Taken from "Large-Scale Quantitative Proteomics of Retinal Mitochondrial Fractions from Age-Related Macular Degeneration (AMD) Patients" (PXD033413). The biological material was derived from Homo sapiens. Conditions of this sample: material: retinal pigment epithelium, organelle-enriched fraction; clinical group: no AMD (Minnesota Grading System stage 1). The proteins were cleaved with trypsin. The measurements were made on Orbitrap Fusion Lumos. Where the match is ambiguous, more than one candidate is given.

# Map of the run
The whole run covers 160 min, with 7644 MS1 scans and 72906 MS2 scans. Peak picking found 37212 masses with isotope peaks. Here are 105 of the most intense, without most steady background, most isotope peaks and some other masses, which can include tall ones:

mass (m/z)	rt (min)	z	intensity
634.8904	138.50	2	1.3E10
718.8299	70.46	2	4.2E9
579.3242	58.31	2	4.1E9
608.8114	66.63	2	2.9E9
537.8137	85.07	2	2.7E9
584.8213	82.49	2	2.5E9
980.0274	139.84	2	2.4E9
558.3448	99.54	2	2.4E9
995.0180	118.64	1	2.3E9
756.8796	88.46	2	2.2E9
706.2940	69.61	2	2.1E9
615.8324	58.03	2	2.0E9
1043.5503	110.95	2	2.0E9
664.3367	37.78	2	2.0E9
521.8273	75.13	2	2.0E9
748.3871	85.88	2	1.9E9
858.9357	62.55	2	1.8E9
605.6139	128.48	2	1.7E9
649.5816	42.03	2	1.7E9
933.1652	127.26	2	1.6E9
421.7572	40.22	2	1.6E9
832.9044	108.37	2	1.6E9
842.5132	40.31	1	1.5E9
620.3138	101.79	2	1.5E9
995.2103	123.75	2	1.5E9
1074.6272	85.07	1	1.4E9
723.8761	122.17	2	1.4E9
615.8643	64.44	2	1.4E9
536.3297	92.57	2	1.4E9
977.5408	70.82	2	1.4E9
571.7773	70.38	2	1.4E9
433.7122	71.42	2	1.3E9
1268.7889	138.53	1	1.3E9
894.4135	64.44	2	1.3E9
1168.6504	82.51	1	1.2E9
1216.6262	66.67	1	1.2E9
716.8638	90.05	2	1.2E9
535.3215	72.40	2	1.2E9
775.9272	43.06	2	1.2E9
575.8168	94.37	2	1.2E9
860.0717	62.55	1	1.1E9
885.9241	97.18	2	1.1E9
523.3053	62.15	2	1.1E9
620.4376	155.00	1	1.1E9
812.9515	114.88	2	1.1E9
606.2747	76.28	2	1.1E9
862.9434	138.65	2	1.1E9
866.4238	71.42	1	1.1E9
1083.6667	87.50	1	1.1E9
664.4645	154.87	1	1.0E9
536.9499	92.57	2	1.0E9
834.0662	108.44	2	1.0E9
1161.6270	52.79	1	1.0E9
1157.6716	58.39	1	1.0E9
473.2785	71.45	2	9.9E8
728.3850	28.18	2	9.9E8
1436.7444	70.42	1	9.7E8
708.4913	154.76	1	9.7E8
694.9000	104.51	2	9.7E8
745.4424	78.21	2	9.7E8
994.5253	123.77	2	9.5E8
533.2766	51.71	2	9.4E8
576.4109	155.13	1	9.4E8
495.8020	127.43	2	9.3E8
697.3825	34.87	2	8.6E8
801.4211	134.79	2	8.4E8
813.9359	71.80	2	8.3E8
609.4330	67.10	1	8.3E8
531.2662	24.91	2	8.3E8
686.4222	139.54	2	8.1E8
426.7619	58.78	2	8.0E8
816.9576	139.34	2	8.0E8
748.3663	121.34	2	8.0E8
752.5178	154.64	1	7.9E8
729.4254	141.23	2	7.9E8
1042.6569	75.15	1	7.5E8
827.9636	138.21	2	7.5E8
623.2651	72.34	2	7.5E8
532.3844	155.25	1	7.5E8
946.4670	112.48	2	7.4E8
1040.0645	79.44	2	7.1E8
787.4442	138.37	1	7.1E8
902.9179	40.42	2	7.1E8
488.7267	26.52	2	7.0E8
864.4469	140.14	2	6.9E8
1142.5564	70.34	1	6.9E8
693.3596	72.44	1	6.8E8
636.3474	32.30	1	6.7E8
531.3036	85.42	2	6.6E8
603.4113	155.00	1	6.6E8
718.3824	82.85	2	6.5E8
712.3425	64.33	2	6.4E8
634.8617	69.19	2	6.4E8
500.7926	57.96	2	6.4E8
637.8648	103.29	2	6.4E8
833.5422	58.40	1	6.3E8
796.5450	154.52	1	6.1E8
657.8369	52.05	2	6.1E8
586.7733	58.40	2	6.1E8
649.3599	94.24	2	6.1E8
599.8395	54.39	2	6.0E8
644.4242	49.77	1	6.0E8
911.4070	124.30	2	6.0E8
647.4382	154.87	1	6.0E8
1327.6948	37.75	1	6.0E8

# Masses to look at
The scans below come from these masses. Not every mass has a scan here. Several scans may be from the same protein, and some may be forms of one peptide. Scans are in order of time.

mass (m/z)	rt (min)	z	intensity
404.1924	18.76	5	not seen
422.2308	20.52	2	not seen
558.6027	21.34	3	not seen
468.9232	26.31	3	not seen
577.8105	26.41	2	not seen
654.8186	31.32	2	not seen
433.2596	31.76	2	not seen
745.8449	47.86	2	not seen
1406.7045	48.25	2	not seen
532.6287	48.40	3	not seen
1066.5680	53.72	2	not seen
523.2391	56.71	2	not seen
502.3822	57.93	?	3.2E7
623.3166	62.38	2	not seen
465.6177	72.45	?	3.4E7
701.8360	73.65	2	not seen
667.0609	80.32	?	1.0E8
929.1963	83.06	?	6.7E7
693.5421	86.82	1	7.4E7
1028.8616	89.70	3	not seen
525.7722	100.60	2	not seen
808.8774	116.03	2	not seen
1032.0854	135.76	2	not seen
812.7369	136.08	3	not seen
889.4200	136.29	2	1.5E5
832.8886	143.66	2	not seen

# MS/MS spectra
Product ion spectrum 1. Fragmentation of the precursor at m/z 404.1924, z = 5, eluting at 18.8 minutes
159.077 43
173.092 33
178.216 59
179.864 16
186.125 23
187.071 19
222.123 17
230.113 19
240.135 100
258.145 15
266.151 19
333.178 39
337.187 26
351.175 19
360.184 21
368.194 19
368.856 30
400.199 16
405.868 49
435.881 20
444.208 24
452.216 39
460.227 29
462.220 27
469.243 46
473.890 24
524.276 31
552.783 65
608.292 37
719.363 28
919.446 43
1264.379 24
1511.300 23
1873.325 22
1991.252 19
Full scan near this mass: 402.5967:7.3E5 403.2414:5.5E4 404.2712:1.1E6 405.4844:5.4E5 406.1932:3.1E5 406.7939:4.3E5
Assigned peaks: 333.18 y3 | 462.22 y4 | 719.36 y6 | 360.18 y6^2 | 919.45 y8 | 460.23 y8^2 | 524.28 y9^2 | 552.78 y10^2 | 368.86 y10^3 | 473.89 y13^3 | 258.15 b2 | 444.21 y4-18 | 351.18 y6-18^2 | 608.29 y11-18^2 | 240.14 b2-18 | 337.19 b3-18 | 452.22 b4-18 | 159.08 internal DA-28 | 186.13 internal GK | 187.07 internal DA | 469.24 internal KPDQ
Potential peptides:
#1 EKPDQDAEGKAEEKEGEK (90%)
From: Brain acid soluble protein 1 (BASP1, P80723)

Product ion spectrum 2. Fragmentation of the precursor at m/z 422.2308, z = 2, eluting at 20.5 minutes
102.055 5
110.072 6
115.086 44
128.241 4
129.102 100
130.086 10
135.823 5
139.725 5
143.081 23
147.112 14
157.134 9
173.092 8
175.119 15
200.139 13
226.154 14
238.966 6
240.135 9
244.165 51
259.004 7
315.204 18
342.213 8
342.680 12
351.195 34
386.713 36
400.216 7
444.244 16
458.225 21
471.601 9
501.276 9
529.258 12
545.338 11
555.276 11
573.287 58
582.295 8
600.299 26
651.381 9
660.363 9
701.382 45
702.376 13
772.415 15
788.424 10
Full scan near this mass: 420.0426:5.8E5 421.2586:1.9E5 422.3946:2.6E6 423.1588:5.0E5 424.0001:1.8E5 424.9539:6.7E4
Assigned peaks: 147.11 y1 | 244.17 y2 | 315.20 y3 | 444.24 y4 | 573.29 y5 | 701.38 y6 | 351.20 y6^2 | 772.42 y7 | 386.71 y7^2 | 143.08 b2 | 400.22 b4 | 529.26 b5 | 600.30 b6 | 129.10 y1-18 | 130.09 y1-17 | 226.15 y2-18 | 555.28 y5-18 | 342.68 y6-17^2 | 115.09 a2 | 200.14 internal AK | 458.23 internal AKEE | 102.06 Imm-E
Potential peptides:
#1 AAKEEAPK (99%)
From: Brain acid soluble protein 1 (BASP1, P80723)

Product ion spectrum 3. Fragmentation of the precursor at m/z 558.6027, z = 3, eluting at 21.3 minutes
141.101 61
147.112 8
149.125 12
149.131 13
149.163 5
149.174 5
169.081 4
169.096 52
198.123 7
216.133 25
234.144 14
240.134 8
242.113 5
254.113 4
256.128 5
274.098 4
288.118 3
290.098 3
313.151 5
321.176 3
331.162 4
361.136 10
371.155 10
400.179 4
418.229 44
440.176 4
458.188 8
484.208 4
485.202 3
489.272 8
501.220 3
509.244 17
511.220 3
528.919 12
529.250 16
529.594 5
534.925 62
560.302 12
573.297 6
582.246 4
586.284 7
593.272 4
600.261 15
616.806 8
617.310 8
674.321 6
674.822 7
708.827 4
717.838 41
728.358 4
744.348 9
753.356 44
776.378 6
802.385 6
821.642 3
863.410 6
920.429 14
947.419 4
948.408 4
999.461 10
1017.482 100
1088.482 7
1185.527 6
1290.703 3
Assigned peaks: 147.11 y1 | 234.14 y2 | 321.18 y3 | 418.23 y4 | 560.30 y6 | 776.38 y8 | 863.41 y9 | 920.43 y10 | 1017.48 y11 | 509.24 y11^2 | 573.30 y12^2 | 616.81 y13^2 | 674.32 y14^2 | 717.84 y15^2 | 753.36 y16^2 | 534.93 y17^3 | 169.10 b2 | 240.13 b3 | 1185.53 b13 | 593.27 b13^2 | 216.13 y2-18 | 999.46 y11-18 | 708.83 y15-18^2 | 744.35 y16-18^2 | 141.10 a2 | 242.11 internal PGS | 256.13 internal PAS | 288.12 internal SEA | 290.10 internal SDS | 313.15 internal DSK-18 | 331.16 internal DSK | 361.14 internal ASDS | 371.16 internal PASD | 458.19 internal PASDS | 586.28 internal PASDSK | 617.31 y13^2 M+1 | 674.82 y14^2 M+1
Potential peptides:
#1 APASDSKPGSSEAAPSSK (99%)
From: Brain acid soluble protein 1 (BASP1, P80723)

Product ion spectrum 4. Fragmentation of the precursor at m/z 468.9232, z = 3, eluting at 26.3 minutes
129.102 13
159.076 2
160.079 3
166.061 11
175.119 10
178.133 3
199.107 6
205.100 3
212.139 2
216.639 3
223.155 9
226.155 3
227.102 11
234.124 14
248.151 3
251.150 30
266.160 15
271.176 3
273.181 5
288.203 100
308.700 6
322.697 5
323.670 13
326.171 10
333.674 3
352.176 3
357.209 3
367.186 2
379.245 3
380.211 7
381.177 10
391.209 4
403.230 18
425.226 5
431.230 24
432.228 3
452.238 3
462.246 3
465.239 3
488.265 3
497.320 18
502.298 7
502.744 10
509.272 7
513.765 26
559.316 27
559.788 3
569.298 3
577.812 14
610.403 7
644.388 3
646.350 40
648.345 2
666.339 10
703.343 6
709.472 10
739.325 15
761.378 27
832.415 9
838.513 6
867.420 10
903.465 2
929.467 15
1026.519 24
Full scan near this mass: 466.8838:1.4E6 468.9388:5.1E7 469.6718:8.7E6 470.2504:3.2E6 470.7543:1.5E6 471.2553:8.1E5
Assigned peaks: 175.12 y1 | 288.20 y2 | 403.23 y3 | 502.30 y4 | 559.32 y5 | 646.35 y6 | 761.38 y7 | 832.42 y8 | 929.47 y9 | 465.24 y9^2 | 1026.52 y10 | 513.77 y10^2 | 577.81 y11^2 | 431.23 y12^3 | 251.15 b2 | 379.25 b3 | 644.39 b6 | 322.70 b6^2 | 380.21 b7^2 | 903.47 b9 | 452.24 b9^2 | 271.18 y2-17 | 569.30 y11-17^2 | 223.16 a2 | 226.16 internal KP | 266.16 internal HK | 381.18 internal PPAD
Potential peptides:
#1 LHKPPADSGVDLR (99%)
From: Monocarboxylate transporter 4 (SLC16A3, O15427)

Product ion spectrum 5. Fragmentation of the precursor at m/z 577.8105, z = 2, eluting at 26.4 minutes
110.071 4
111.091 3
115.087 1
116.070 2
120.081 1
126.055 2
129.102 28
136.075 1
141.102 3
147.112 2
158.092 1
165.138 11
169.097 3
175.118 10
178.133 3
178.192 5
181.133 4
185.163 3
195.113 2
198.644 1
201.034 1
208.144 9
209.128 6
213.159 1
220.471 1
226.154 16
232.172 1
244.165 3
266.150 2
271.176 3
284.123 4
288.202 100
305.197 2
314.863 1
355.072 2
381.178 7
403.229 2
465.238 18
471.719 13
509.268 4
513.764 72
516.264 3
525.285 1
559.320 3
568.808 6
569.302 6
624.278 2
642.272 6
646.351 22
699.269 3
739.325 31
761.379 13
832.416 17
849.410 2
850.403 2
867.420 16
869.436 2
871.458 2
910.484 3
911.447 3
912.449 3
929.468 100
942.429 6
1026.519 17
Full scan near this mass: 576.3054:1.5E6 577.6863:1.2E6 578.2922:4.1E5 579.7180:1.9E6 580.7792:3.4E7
Against scan 4, this peptide measures about 250.14 Da lighter. The peaks in common include scan 4's y5, y6, y7, y8, y9, y9^2, y10 and y10^2.
Assigned peaks: 175.12 y1 | 288.20 y2 | 403.23 y3 | 559.32 y5 | 646.35 y6 | 761.38 y7 | 832.42 y8 | 929.47 y9 | 465.24 y9^2 | 1026.52 y10 | 513.76 y10^2 | 226.15 b2 | 509.27 b5 | 867.42 b9 | 158.09 y1-17 | 271.18 y2-17 | 912.45 y9-17 | 208.14 b2-18 | 209.13 b2-17 | 305.20 b3-18 | 849.41 b9-18 | 568.81 prec-18^2 | 569.30 prec-17^2 | 141.10 internal PA-28 | 169.10 internal PA | 195.11 internal PP | 266.15 internal PPA | 284.12 internal PAD | 381.18 internal PPAD
Potential peptides:
#1 KPPADSGVDLR (99%)
From: Monocarboxylate transporter 4 (SLC16A3, O15427)

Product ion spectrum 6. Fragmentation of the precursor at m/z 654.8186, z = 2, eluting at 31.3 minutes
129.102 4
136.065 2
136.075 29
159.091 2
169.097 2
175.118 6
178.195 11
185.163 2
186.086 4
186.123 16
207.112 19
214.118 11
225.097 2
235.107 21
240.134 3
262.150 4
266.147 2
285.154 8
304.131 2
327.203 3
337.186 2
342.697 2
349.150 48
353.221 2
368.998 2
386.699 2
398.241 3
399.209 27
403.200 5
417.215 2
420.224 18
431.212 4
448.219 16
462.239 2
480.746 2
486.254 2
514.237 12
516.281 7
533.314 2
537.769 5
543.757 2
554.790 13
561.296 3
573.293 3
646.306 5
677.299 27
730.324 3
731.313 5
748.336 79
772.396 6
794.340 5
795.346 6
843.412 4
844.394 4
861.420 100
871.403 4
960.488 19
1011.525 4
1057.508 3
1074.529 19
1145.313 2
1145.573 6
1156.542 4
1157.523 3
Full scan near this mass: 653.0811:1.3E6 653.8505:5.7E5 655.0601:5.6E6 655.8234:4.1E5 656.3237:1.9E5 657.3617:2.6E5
Assigned peaks: 175.12 y1 | 262.15 y2 | 399.21 y3 | 514.24 y4 | 677.30 y5 | 748.34 y6 | 861.42 y7 | 431.21 y7^2 | 960.49 y8 | 480.75 y8^2 | 1074.53 y9 | 537.77 y9^2 | 1145.57 y10 | 573.29 y10^2 | 235.11 b2 | 349.15 b3 | 448.22 b4 | 730.32 y6-18 | 731.31 y6-17 | 843.41 y7-18 | 844.39 y7-17 | 1057.51 y9-17 | 207.11 a2 | 420.22 a4 | 646.31 prec-17^2 | 186.09 internal AN | 186.12 internal NV-28 | 214.12 internal NV | 225.10 internal HS | 285.15 internal ANV | 327.20 internal NVI | 398.24 internal ANVI | 136.08 Imm-Y
Potential peptides:
#1 YANVIAYDHSR (99%)
From: Receptor-type tyrosine-protein phosphatase S (PTPRS, Q13332) (or a close relative)

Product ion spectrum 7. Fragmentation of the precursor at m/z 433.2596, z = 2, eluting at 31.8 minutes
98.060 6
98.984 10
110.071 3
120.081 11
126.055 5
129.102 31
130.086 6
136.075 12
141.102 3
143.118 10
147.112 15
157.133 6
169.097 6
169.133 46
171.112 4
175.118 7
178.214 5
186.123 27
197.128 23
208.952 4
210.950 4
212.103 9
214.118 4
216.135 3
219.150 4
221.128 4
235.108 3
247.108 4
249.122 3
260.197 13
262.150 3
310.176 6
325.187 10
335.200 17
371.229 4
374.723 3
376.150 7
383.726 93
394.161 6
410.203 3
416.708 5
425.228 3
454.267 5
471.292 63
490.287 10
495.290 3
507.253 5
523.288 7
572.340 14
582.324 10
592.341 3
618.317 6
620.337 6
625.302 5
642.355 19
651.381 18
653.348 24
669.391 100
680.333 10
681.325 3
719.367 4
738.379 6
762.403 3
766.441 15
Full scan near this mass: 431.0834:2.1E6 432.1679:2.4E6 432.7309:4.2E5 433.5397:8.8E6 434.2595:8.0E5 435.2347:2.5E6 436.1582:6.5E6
Assigned peaks: 147.11 y1 | 260.20 y2 | 471.29 y4 | 572.34 y5 | 669.39 y6 | 335.20 y6^2 | 766.44 y7 | 383.73 y7^2 | 197.13 b2 | 129.10 y1-18 | 130.09 y1-17 | 454.27 y4-17 | 651.38 y6-18 | 374.72 y7-18^2 | 169.13 a2 | 212.10 internal PN | 325.19 internal PNL | 410.20 internal PTPN | 507.25 internal PPTPN | 523.29 internal PTPNL | 620.34 internal PPTPNL
Potential peptides:
#1 VPPTPNLK (99%)
From: Protein crumbs homolog 3 (CRB3, Q9BUF7)

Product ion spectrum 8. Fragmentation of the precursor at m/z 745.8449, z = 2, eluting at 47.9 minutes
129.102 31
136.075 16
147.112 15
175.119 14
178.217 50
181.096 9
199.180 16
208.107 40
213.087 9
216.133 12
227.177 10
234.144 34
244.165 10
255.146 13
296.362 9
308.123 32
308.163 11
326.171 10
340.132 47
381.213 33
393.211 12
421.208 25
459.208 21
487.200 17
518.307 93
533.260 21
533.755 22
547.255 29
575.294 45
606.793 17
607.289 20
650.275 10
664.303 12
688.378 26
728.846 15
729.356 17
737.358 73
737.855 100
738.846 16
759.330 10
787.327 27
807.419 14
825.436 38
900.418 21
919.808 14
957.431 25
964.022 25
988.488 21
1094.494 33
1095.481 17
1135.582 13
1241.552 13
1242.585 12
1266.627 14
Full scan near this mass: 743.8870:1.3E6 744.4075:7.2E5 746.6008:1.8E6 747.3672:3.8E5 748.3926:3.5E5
Assigned peaks: 147.11 y1 | 234.14 y2 | 381.21 y3 | 575.29 y5 | 688.38 y6 | 825.44 y7 | 988.49 y8 | 1135.58 y9 | 129.10 y1-18 | 216.13 y2-18 | 807.42 y7-18 | 181.10 a2 | 136.08 Imm-Y
Potential peptides:
#1 [Gln->pyro-Glu]-QPM[Oxidation]FYHLGHFSK (99%)
From: Lysosomal acid glucosylceramidase (GBA1, P04062)

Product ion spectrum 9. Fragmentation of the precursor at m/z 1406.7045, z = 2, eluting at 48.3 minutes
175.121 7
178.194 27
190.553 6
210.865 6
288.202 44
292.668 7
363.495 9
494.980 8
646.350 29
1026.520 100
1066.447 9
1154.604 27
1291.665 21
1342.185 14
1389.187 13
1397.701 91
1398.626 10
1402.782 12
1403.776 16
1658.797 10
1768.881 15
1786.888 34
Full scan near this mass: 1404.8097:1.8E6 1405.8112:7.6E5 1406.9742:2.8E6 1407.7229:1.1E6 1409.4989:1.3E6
Against scan 4, this peptide measures about 1407.65 Da heavier. Shared peaks include that scan's y1, y2, y6 and y10. Moved by the same mass: scan 4's b2 to 1658.80 (b15 here), b3 to 1786.89 (b16 here).
Assigned peaks: 175.12 y1 | 288.20 y2 | 646.35 y6 | 1026.52 y10 | 1154.60 y11 | 1291.67 y12 | 1342.19 y25^2 | 1658.80 b15 | 1786.89 b16 | 1768.88 b16-18 | 1397.70 prec-18^2
Potential peptides:
#1 EPQPEVAAAEEEKLHKPPADSGVDLR (90%)
From: Monocarboxylate transporter 4 (SLC16A3, O15427)

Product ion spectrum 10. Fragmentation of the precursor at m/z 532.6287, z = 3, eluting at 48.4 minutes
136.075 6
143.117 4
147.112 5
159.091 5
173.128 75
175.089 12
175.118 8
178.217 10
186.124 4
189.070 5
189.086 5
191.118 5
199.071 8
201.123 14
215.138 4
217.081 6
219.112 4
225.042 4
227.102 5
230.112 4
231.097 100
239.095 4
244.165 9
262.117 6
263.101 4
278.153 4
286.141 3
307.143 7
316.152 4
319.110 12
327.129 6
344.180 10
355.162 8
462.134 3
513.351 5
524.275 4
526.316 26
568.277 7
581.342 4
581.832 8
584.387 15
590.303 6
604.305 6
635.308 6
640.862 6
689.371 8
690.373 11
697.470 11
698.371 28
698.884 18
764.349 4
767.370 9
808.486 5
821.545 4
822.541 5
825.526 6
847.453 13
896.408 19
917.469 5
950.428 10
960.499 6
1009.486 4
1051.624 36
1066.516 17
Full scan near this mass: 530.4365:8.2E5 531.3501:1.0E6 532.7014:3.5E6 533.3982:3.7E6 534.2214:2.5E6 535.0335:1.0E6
Assigned peaks: 147.11 y1 | 244.17 y2 | 513.35 y4 | 584.39 y5 | 697.47 y6 | 825.53 y7 | 1051.62 y9 | 526.32 y9^2 | 640.86 y11^2 | 201.12 b2 | 316.15 b3 | 581.34 y10-18^2 | 581.83 y10-17^2 | 689.37 y12-18^2 | 173.13 a2 | 189.09 internal DT-28 | 199.07 internal DT-18 | 217.08 internal DT | 227.10 internal PE | 230.11 internal TQ | 355.16 internal QPE
Potential peptides:
#1 SLDTQPEQLALRPK (99%)
From: Apoptosis-inducing factor 3 (AIFM3, Q96NN9)

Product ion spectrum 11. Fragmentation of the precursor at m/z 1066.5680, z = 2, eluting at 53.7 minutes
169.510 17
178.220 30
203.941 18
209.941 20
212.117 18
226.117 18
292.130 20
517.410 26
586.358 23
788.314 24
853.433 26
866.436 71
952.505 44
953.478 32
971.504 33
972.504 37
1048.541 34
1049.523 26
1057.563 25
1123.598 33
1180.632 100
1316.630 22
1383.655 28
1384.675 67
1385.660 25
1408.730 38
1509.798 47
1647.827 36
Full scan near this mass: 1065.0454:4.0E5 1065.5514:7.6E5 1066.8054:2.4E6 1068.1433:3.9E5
Assigned peaks: 1123.60 y11 | 1180.63 y12 | 1408.73 y14 | 1509.80 y15 | 853.43 b8 | 952.51 b9 | 1057.56 prec-18^2
Potential peptides:
#1 ITTVAHTEVGPGPESSPVVVR (90%)
From: Receptor-type tyrosine-protein phosphatase S (PTPRS, Q13332)

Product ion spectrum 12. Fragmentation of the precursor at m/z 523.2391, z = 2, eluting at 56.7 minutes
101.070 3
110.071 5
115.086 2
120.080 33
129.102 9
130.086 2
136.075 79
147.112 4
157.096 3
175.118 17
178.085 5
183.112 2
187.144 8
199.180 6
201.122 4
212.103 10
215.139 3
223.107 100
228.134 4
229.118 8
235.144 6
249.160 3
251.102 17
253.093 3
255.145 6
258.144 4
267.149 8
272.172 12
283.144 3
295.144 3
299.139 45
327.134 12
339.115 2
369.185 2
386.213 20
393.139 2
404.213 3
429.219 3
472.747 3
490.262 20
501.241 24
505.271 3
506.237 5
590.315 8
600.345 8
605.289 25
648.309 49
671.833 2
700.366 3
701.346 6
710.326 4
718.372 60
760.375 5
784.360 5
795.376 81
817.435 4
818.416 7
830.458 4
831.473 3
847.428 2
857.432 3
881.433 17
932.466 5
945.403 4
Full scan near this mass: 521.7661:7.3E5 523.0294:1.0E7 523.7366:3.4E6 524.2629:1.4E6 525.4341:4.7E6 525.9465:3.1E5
Assigned peaks: 175.12 y1 | 272.17 y2 | 386.21 y3 | 501.24 y4 | 648.31 y5 | 795.38 y6 | 251.10 b2 | 255.15 y2-17 | 369.19 y3-17 | 223.11 a2 | 212.10 internal NP | 267.15 internal FF-28 | 295.14 internal FF | 120.08 Imm-F | 136.08 Imm-Y
Potential peptides:
#1 SYFFDNPR (99%)
From: Integral membrane protein GPR137B (GPR137B, O60478)

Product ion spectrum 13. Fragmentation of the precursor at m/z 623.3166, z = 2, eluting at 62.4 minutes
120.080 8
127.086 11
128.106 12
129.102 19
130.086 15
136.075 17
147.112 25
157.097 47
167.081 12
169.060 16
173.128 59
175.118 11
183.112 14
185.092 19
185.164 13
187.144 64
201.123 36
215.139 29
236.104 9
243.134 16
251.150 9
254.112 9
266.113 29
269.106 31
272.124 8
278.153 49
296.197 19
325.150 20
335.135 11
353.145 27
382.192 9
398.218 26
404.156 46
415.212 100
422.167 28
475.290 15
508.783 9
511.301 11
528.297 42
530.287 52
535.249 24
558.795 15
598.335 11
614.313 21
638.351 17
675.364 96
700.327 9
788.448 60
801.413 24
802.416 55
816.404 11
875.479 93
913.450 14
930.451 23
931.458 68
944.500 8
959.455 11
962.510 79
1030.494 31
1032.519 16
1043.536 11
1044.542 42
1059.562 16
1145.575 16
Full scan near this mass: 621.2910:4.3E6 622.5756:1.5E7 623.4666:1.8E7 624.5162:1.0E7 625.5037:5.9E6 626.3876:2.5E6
Assigned peaks: 147.11 y1 | 278.15 y2 | 415.21 y3 | 528.30 y4 | 675.36 y5 | 788.45 y6 | 875.48 y7 | 962.51 y8 | 1059.56 y9 | 530.29 y9^2 | 558.80 y10^2 | 129.10 y1-18 | 130.09 y1-17 | 944.50 y8-18 | 169.06 b2-18 | 266.11 b3-18 | 353.15 b4-18 | 700.33 b7-18 | 614.31 prec-18^2 | 157.10 internal PS-28 | 167.08 internal PS-18 | 185.09 internal PS | 251.15 internal IH | 254.11 internal PSS-18 | 269.11 internal HM | 272.12 internal PSS | 382.19 internal IHM | 398.22 internal FIH | 511.30 internal LFIH | 120.08 Imm-F
Potential peptides:
#1 EGPSSLFIHMK (99%)
From: Transmembrane protein 72 (TMEM72, A0PK05)
Further peaks fit a co-eluting peptide: VTIEYYSQLK (2+, m/z 622.33): 201.12 b2 | 475.29 y4 | 638.35 y5 | 801.41 y6 | 930.45 y7 | 1043.54 y8

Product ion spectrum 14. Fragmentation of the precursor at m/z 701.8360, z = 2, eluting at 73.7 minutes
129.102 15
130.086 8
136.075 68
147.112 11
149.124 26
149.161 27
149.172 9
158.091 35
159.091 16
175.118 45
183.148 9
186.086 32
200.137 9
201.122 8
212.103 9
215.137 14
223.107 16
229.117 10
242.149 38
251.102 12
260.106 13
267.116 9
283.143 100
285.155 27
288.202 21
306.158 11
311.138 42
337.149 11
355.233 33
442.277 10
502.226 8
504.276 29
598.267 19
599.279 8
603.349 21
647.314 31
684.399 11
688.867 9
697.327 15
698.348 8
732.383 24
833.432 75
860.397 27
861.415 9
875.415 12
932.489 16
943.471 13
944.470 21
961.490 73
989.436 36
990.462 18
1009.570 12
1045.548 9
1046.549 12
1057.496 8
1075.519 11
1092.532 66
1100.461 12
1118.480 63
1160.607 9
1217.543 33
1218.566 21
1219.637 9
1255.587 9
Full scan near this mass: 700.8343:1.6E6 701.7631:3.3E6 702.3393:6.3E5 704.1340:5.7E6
Assigned peaks: 175.12 y1 | 288.20 y2 | 504.28 y4 | 603.35 y5 | 732.38 y6 | 833.43 y7 | 961.49 y8 | 1092.53 y9 | 1255.59 y10 | 311.14 b2 | 158.09 y1-17 | 944.47 y8-17 | 283.14 a2 | 201.12 internal EV-28 | 229.12 internal EV | 260.11 internal MQ | 136.08 Imm-Y
Potential peptides:
#1 FYMQTEVSELR (99%)
From: Apoptosis-inducing factor 3 (AIFM3, Q96NN9)
Further peaks fit a co-eluting peptide: NAVEEYVYEMR (2+, m/z 701.82): 186.09 b2 | 285.16 b3 | 306.16 y2 | 598.27 y4 | 697.33 y5 | 860.40 y6 | 989.44 y7 | 1118.48 y8 | 1217.54 y9

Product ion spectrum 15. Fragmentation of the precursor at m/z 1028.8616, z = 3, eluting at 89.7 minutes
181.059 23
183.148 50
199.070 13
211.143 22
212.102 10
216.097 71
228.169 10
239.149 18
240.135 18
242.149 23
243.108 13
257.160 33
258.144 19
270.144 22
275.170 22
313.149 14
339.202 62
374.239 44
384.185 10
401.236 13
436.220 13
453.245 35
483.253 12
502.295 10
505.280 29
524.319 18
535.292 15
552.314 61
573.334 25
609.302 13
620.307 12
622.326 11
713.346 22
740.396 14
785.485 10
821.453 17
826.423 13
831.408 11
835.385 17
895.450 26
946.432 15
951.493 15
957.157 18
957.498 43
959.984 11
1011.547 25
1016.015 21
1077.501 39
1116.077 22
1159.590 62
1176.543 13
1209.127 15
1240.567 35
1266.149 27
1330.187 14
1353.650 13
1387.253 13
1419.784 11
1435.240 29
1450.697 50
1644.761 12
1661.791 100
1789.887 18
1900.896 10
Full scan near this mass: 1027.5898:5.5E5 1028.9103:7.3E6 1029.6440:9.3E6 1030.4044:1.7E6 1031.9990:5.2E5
Assigned peaks: 275.17 y2 | 374.24 y3 | 505.28 y4 | 620.31 y5 | 835.39 y7 | 1077.50 y9 | 1240.57 y10 | 1353.65 y11 | 1450.70 y12 | 1661.79 y14 | 831.41 y14^2 | 1789.89 y15 | 895.45 y15^2 | 1016.02 y17^2 | 1116.08 y19^2 | 1159.59 y20^2 | 1209.13 y21^2 | 1266.15 y22^2 | 1330.19 y23^2 | 1435.24 y25^2 | 216.10 b2 | 313.15 b3 | 257.16 y2-18 | 258.14 y2-17 | 946.43 y8-17 | 1644.76 y14-17 | 1900.90 y16-17 | 199.07 b2-17 | 183.15 internal PL-28 | 211.14 internal PL | 212.10 internal PN | 242.15 internal LQ | 243.11 internal QN | 339.20 internal QPL | 401.24 internal STVL | 453.25 internal PLQN | 552.31 internal PLQNV
Potential peptides:
#1 SQPLQNVSTVLQKPNPLYNQNTDMVQK (99%)
From: Isoform 2 of Clathrin interactor 1 (CLINT1, Q14677-2)

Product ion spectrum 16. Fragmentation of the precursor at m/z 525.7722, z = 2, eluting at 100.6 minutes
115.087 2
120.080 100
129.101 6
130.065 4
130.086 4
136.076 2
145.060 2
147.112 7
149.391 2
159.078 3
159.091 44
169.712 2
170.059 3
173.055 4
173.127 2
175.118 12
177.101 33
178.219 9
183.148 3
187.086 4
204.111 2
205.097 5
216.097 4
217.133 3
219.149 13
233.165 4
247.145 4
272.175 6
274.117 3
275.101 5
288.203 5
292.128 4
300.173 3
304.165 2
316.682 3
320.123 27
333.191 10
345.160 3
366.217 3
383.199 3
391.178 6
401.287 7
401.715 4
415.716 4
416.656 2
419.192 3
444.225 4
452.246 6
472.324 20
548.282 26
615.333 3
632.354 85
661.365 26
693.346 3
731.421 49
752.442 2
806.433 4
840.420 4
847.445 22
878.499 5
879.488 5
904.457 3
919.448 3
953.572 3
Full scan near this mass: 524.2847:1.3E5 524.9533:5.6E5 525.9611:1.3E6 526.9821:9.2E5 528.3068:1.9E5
Assigned peaks: 175.12 y1 | 288.20 y2 | 401.29 y3 | 472.32 y4 | 632.35 y5 | 316.68 y5^2 | 731.42 y6 | 366.22 y6^2 | 878.50 y7 | 173.06 b2 | 320.12 b3 | 419.19 b4 | 615.33 y5-17 | 145.06 a2 | 292.13 a3 | 219.15 internal FV-28 | 247.15 internal FV | 304.17 internal GFV | 345.16 internal C[Carbamidomethyl]AL | 444.23 internal VC[Carbamidomethyl]AL | 120.08 Imm-F
Potential peptides:
#1 DGFVC[Carbamidomethyl]ALLR (99%)
From: Protein THEM6 (THEM6, Q8WUY1)
Further peaks fit a co-eluting peptide: GFWLSQWK (2+, m/z 526.27): 147.11 y1 | 205.10 b2 | 333.19 y2 | 391.18 b3 | 548.28 y4 | 661.37 y5 | 847.45 y6

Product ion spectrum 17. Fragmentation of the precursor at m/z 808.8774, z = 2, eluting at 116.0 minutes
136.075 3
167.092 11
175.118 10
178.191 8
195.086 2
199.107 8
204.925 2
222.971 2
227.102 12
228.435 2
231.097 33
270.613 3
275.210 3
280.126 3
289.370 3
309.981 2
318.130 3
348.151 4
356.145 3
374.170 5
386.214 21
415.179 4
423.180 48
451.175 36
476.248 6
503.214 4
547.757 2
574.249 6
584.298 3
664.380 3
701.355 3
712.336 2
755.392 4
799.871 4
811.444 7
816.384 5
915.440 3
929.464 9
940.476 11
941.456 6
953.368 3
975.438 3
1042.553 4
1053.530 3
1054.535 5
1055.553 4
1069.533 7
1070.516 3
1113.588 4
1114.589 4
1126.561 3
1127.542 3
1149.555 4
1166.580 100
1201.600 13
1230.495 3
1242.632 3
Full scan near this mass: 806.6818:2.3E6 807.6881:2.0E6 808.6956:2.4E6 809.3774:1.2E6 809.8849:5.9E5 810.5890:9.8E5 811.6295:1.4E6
Assigned peaks: 175.12 y1 | 664.38 y5 | 811.44 y6 | 940.48 y7 | 1069.53 y8 | 1166.58 y9 | 451.18 b4 | 953.37 b8 | 1230.50 b10 | 1149.56 y9-17 | 423.18 a4 | 799.87 prec-18^2 | 356.15 internal PEE | 503.21 internal PEEF | 136.08 Imm-Y
Potential peptides:
#1 C[Pyro-carbamidomethyl]LGHPEEFYNLVR (70%)
From: Squalene synthase (FDFT1, P37268), if the peptide is right

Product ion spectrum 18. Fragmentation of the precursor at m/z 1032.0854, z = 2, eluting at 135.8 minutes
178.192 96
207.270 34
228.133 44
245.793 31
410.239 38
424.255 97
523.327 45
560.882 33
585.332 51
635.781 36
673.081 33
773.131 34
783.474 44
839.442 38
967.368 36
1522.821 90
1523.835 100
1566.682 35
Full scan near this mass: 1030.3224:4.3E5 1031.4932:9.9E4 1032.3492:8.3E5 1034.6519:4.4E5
Assigned peaks: 585.33 y7 | 783.47 y9 | 1522.82 y16 | 228.13 b2 | 424.26 b4-18 | 523.33 b5-18 | 1523.84 y16 M+1
Potential peptides:
#1 INLTVPQGC[Carbamidomethyl]LLAVVGPVGAGK (60%)
From: ATP-binding cassette sub-family C member 6 (ABCC6, O95255), if the peptide is right

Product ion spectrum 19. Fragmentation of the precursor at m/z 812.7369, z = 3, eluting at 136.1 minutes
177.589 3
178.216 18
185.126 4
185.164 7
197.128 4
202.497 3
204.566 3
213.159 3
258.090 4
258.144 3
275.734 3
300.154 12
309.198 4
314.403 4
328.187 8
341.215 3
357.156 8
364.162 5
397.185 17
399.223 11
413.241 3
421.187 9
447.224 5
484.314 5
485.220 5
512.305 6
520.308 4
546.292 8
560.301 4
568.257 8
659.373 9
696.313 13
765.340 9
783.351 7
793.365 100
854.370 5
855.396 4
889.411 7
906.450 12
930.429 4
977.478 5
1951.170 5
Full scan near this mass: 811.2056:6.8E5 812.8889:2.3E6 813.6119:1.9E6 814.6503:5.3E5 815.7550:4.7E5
Assigned peaks: 364.16 y3 | 421.19 y4 | 568.26 y5 | 696.31 y7 | 793.37 y8 | 397.19 y8^2 | 906.45 y9 | 977.48 y10 | 889.41 y18^2 | 213.16 b2 | 328.19 b3 | 399.22 b4 | 512.31 b5 | 659.37 b6 | 185.16 a2 | 484.31 a5 | 258.09 internal PC[Carbamidomethyl] | 300.15 internal LDA | 357.16 internal PC[Carbamidomethyl]V | 413.24 internal LDAL | 447.22 internal DALF | 485.22 internal PC[Carbamidomethyl]VQ
Potential peptides:
#1 VLDALFPC[Carbamidomethyl]VQGGTTAIPGAFGC[Carbamidomethyl]GK (99%)
From: V-type proton ATPase catalytic subunit A (ATP6V1A, P38606)

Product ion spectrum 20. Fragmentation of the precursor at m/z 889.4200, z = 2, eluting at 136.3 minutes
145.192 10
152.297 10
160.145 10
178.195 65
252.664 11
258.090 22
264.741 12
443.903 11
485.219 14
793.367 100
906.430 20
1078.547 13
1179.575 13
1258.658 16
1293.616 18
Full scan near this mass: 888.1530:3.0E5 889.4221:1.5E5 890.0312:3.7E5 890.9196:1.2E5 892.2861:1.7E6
Assigned peaks: 793.37 y8 | 1078.55 y11 | 1179.58 y12 | 1293.62 y14 | 258.09 b2 | 485.22 b4
Potential peptides:
#1 PC[Carbamidomethyl]VQGGTTAIPGAFGC[Carbamidomethyl]GK (90%)
From: V-type proton ATPase catalytic subunit A (ATP6V1A, P38606)

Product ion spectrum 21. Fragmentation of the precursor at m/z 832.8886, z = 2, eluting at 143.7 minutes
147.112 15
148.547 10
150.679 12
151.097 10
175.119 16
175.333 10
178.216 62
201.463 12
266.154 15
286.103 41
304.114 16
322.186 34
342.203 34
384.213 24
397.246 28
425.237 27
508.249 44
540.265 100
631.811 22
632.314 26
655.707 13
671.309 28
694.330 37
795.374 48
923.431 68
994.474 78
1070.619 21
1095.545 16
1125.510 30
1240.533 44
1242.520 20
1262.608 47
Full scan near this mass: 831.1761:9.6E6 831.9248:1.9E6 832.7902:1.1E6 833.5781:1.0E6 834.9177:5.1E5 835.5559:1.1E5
Assigned peaks: 175.12 y1 | 322.19 y2 | 508.25 y4 | 694.33 y5 | 795.37 y6 | 923.43 y7 | 994.47 y8 | 1125.51 y9 | 1240.53 y10 | 425.24 b4 | 540.27 b5 | 671.31 b6 | 397.25 a4 | 342.20 internal LLD
Potential peptides:
#1 [Gln->pyro-Glu]-QSLLDMAQTWGEFR (99%)
From: Branched-chain-amino-acid aminotransferase, mitochondrial (BCAT2, O15382)

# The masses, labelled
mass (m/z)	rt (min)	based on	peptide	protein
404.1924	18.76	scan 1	EKPDQDAEGKAEEKEGEK	BASP1
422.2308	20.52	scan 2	AAKEEAPK	BASP1
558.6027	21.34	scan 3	APASDSKPGSSEAAPSSK	BASP1
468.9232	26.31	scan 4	LHKPPADSGVDLR	SLC16A3
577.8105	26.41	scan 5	KPPADSGVDLR	SLC16A3
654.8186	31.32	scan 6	YANVIAYDHSR	PTPRS (or a close relative)
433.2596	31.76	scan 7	VPPTPNLK	CRB3
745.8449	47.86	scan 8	[Gln->pyro-Glu]-QPM[Oxidation]FYHLGHFSK	GBA1
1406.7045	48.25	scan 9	EPQPEVAAAEEEKLHKPPADSGVDLR	SLC16A3
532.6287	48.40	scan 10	SLDTQPEQLALRPK	AIFM3
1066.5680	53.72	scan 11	ITTVAHTEVGPGPESSPVVVR	PTPRS
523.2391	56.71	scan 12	SYFFDNPR	GPR137B
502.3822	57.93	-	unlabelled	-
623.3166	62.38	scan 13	EGPSSLFIHMK	TMEM72
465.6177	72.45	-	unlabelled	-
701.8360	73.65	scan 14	FYMQTEVSELR	AIFM3
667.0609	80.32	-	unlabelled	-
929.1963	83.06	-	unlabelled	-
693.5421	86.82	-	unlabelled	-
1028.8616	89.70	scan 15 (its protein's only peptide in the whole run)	SQPLQNVSTVLQKPNPLYNQNTDMVQK	CLINT1 (rests on one peptide)
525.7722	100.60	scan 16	DGFVC[Carbamidomethyl]ALLR	THEM6
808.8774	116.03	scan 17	C[Pyro-carbamidomethyl]LGHPEEFYNLVR (uncertain)	FDFT1, if the peptide is right
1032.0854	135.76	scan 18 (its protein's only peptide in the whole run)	INLTVPQGC[Carbamidomethyl]LLAVVGPVGAGK (uncertain)	ABCC6, if the peptide is right (rests on one peptide)
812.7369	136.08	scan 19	VLDALFPC[Carbamidomethyl]VQGGTTAIPGAFGC[Carbamidomethyl]GK	ATP6V1A
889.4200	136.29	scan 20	PC[Carbamidomethyl]VQGGTTAIPGAFGC[Carbamidomethyl]GK	ATP6V1A
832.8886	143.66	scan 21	[Gln->pyro-Glu]-QSLLDMAQTWGEFR	BCAT2

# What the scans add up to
- Scans 1, 2 and 3: 3 peptides of Brain acid soluble protein 1 (BASP1, P80723). These scans cover residues 56-73, 77-84 and 167-184 of its 227 residues.
- Scans 4, 5 and 9: 3 peptides of Monocarboxylate transporter 4 (SLC16A3, O15427). These scans cover residues 416-441 of its 465 residues.
- Scans 6 and 11: 2 peptides of Receptor-type tyrosine-protein phosphatase S (PTPRS, Q13332). These scans cover residues 694-714 and 1422-1432 of its 1948 residues. 1 of the peptides could also come from a close relative.
- Scans 10 and 14: 2 peptides of Apoptosis-inducing factor 3 (AIFM3, Q96NN9). These scans cover residues 241-254 and 391-401 of its 605 residues.
- Scans 19 and 20: 2 peptides of V-type proton ATPase catalytic subunit A (ATP6V1A, P38606). These scans cover residues 233-256 of its 617 residues.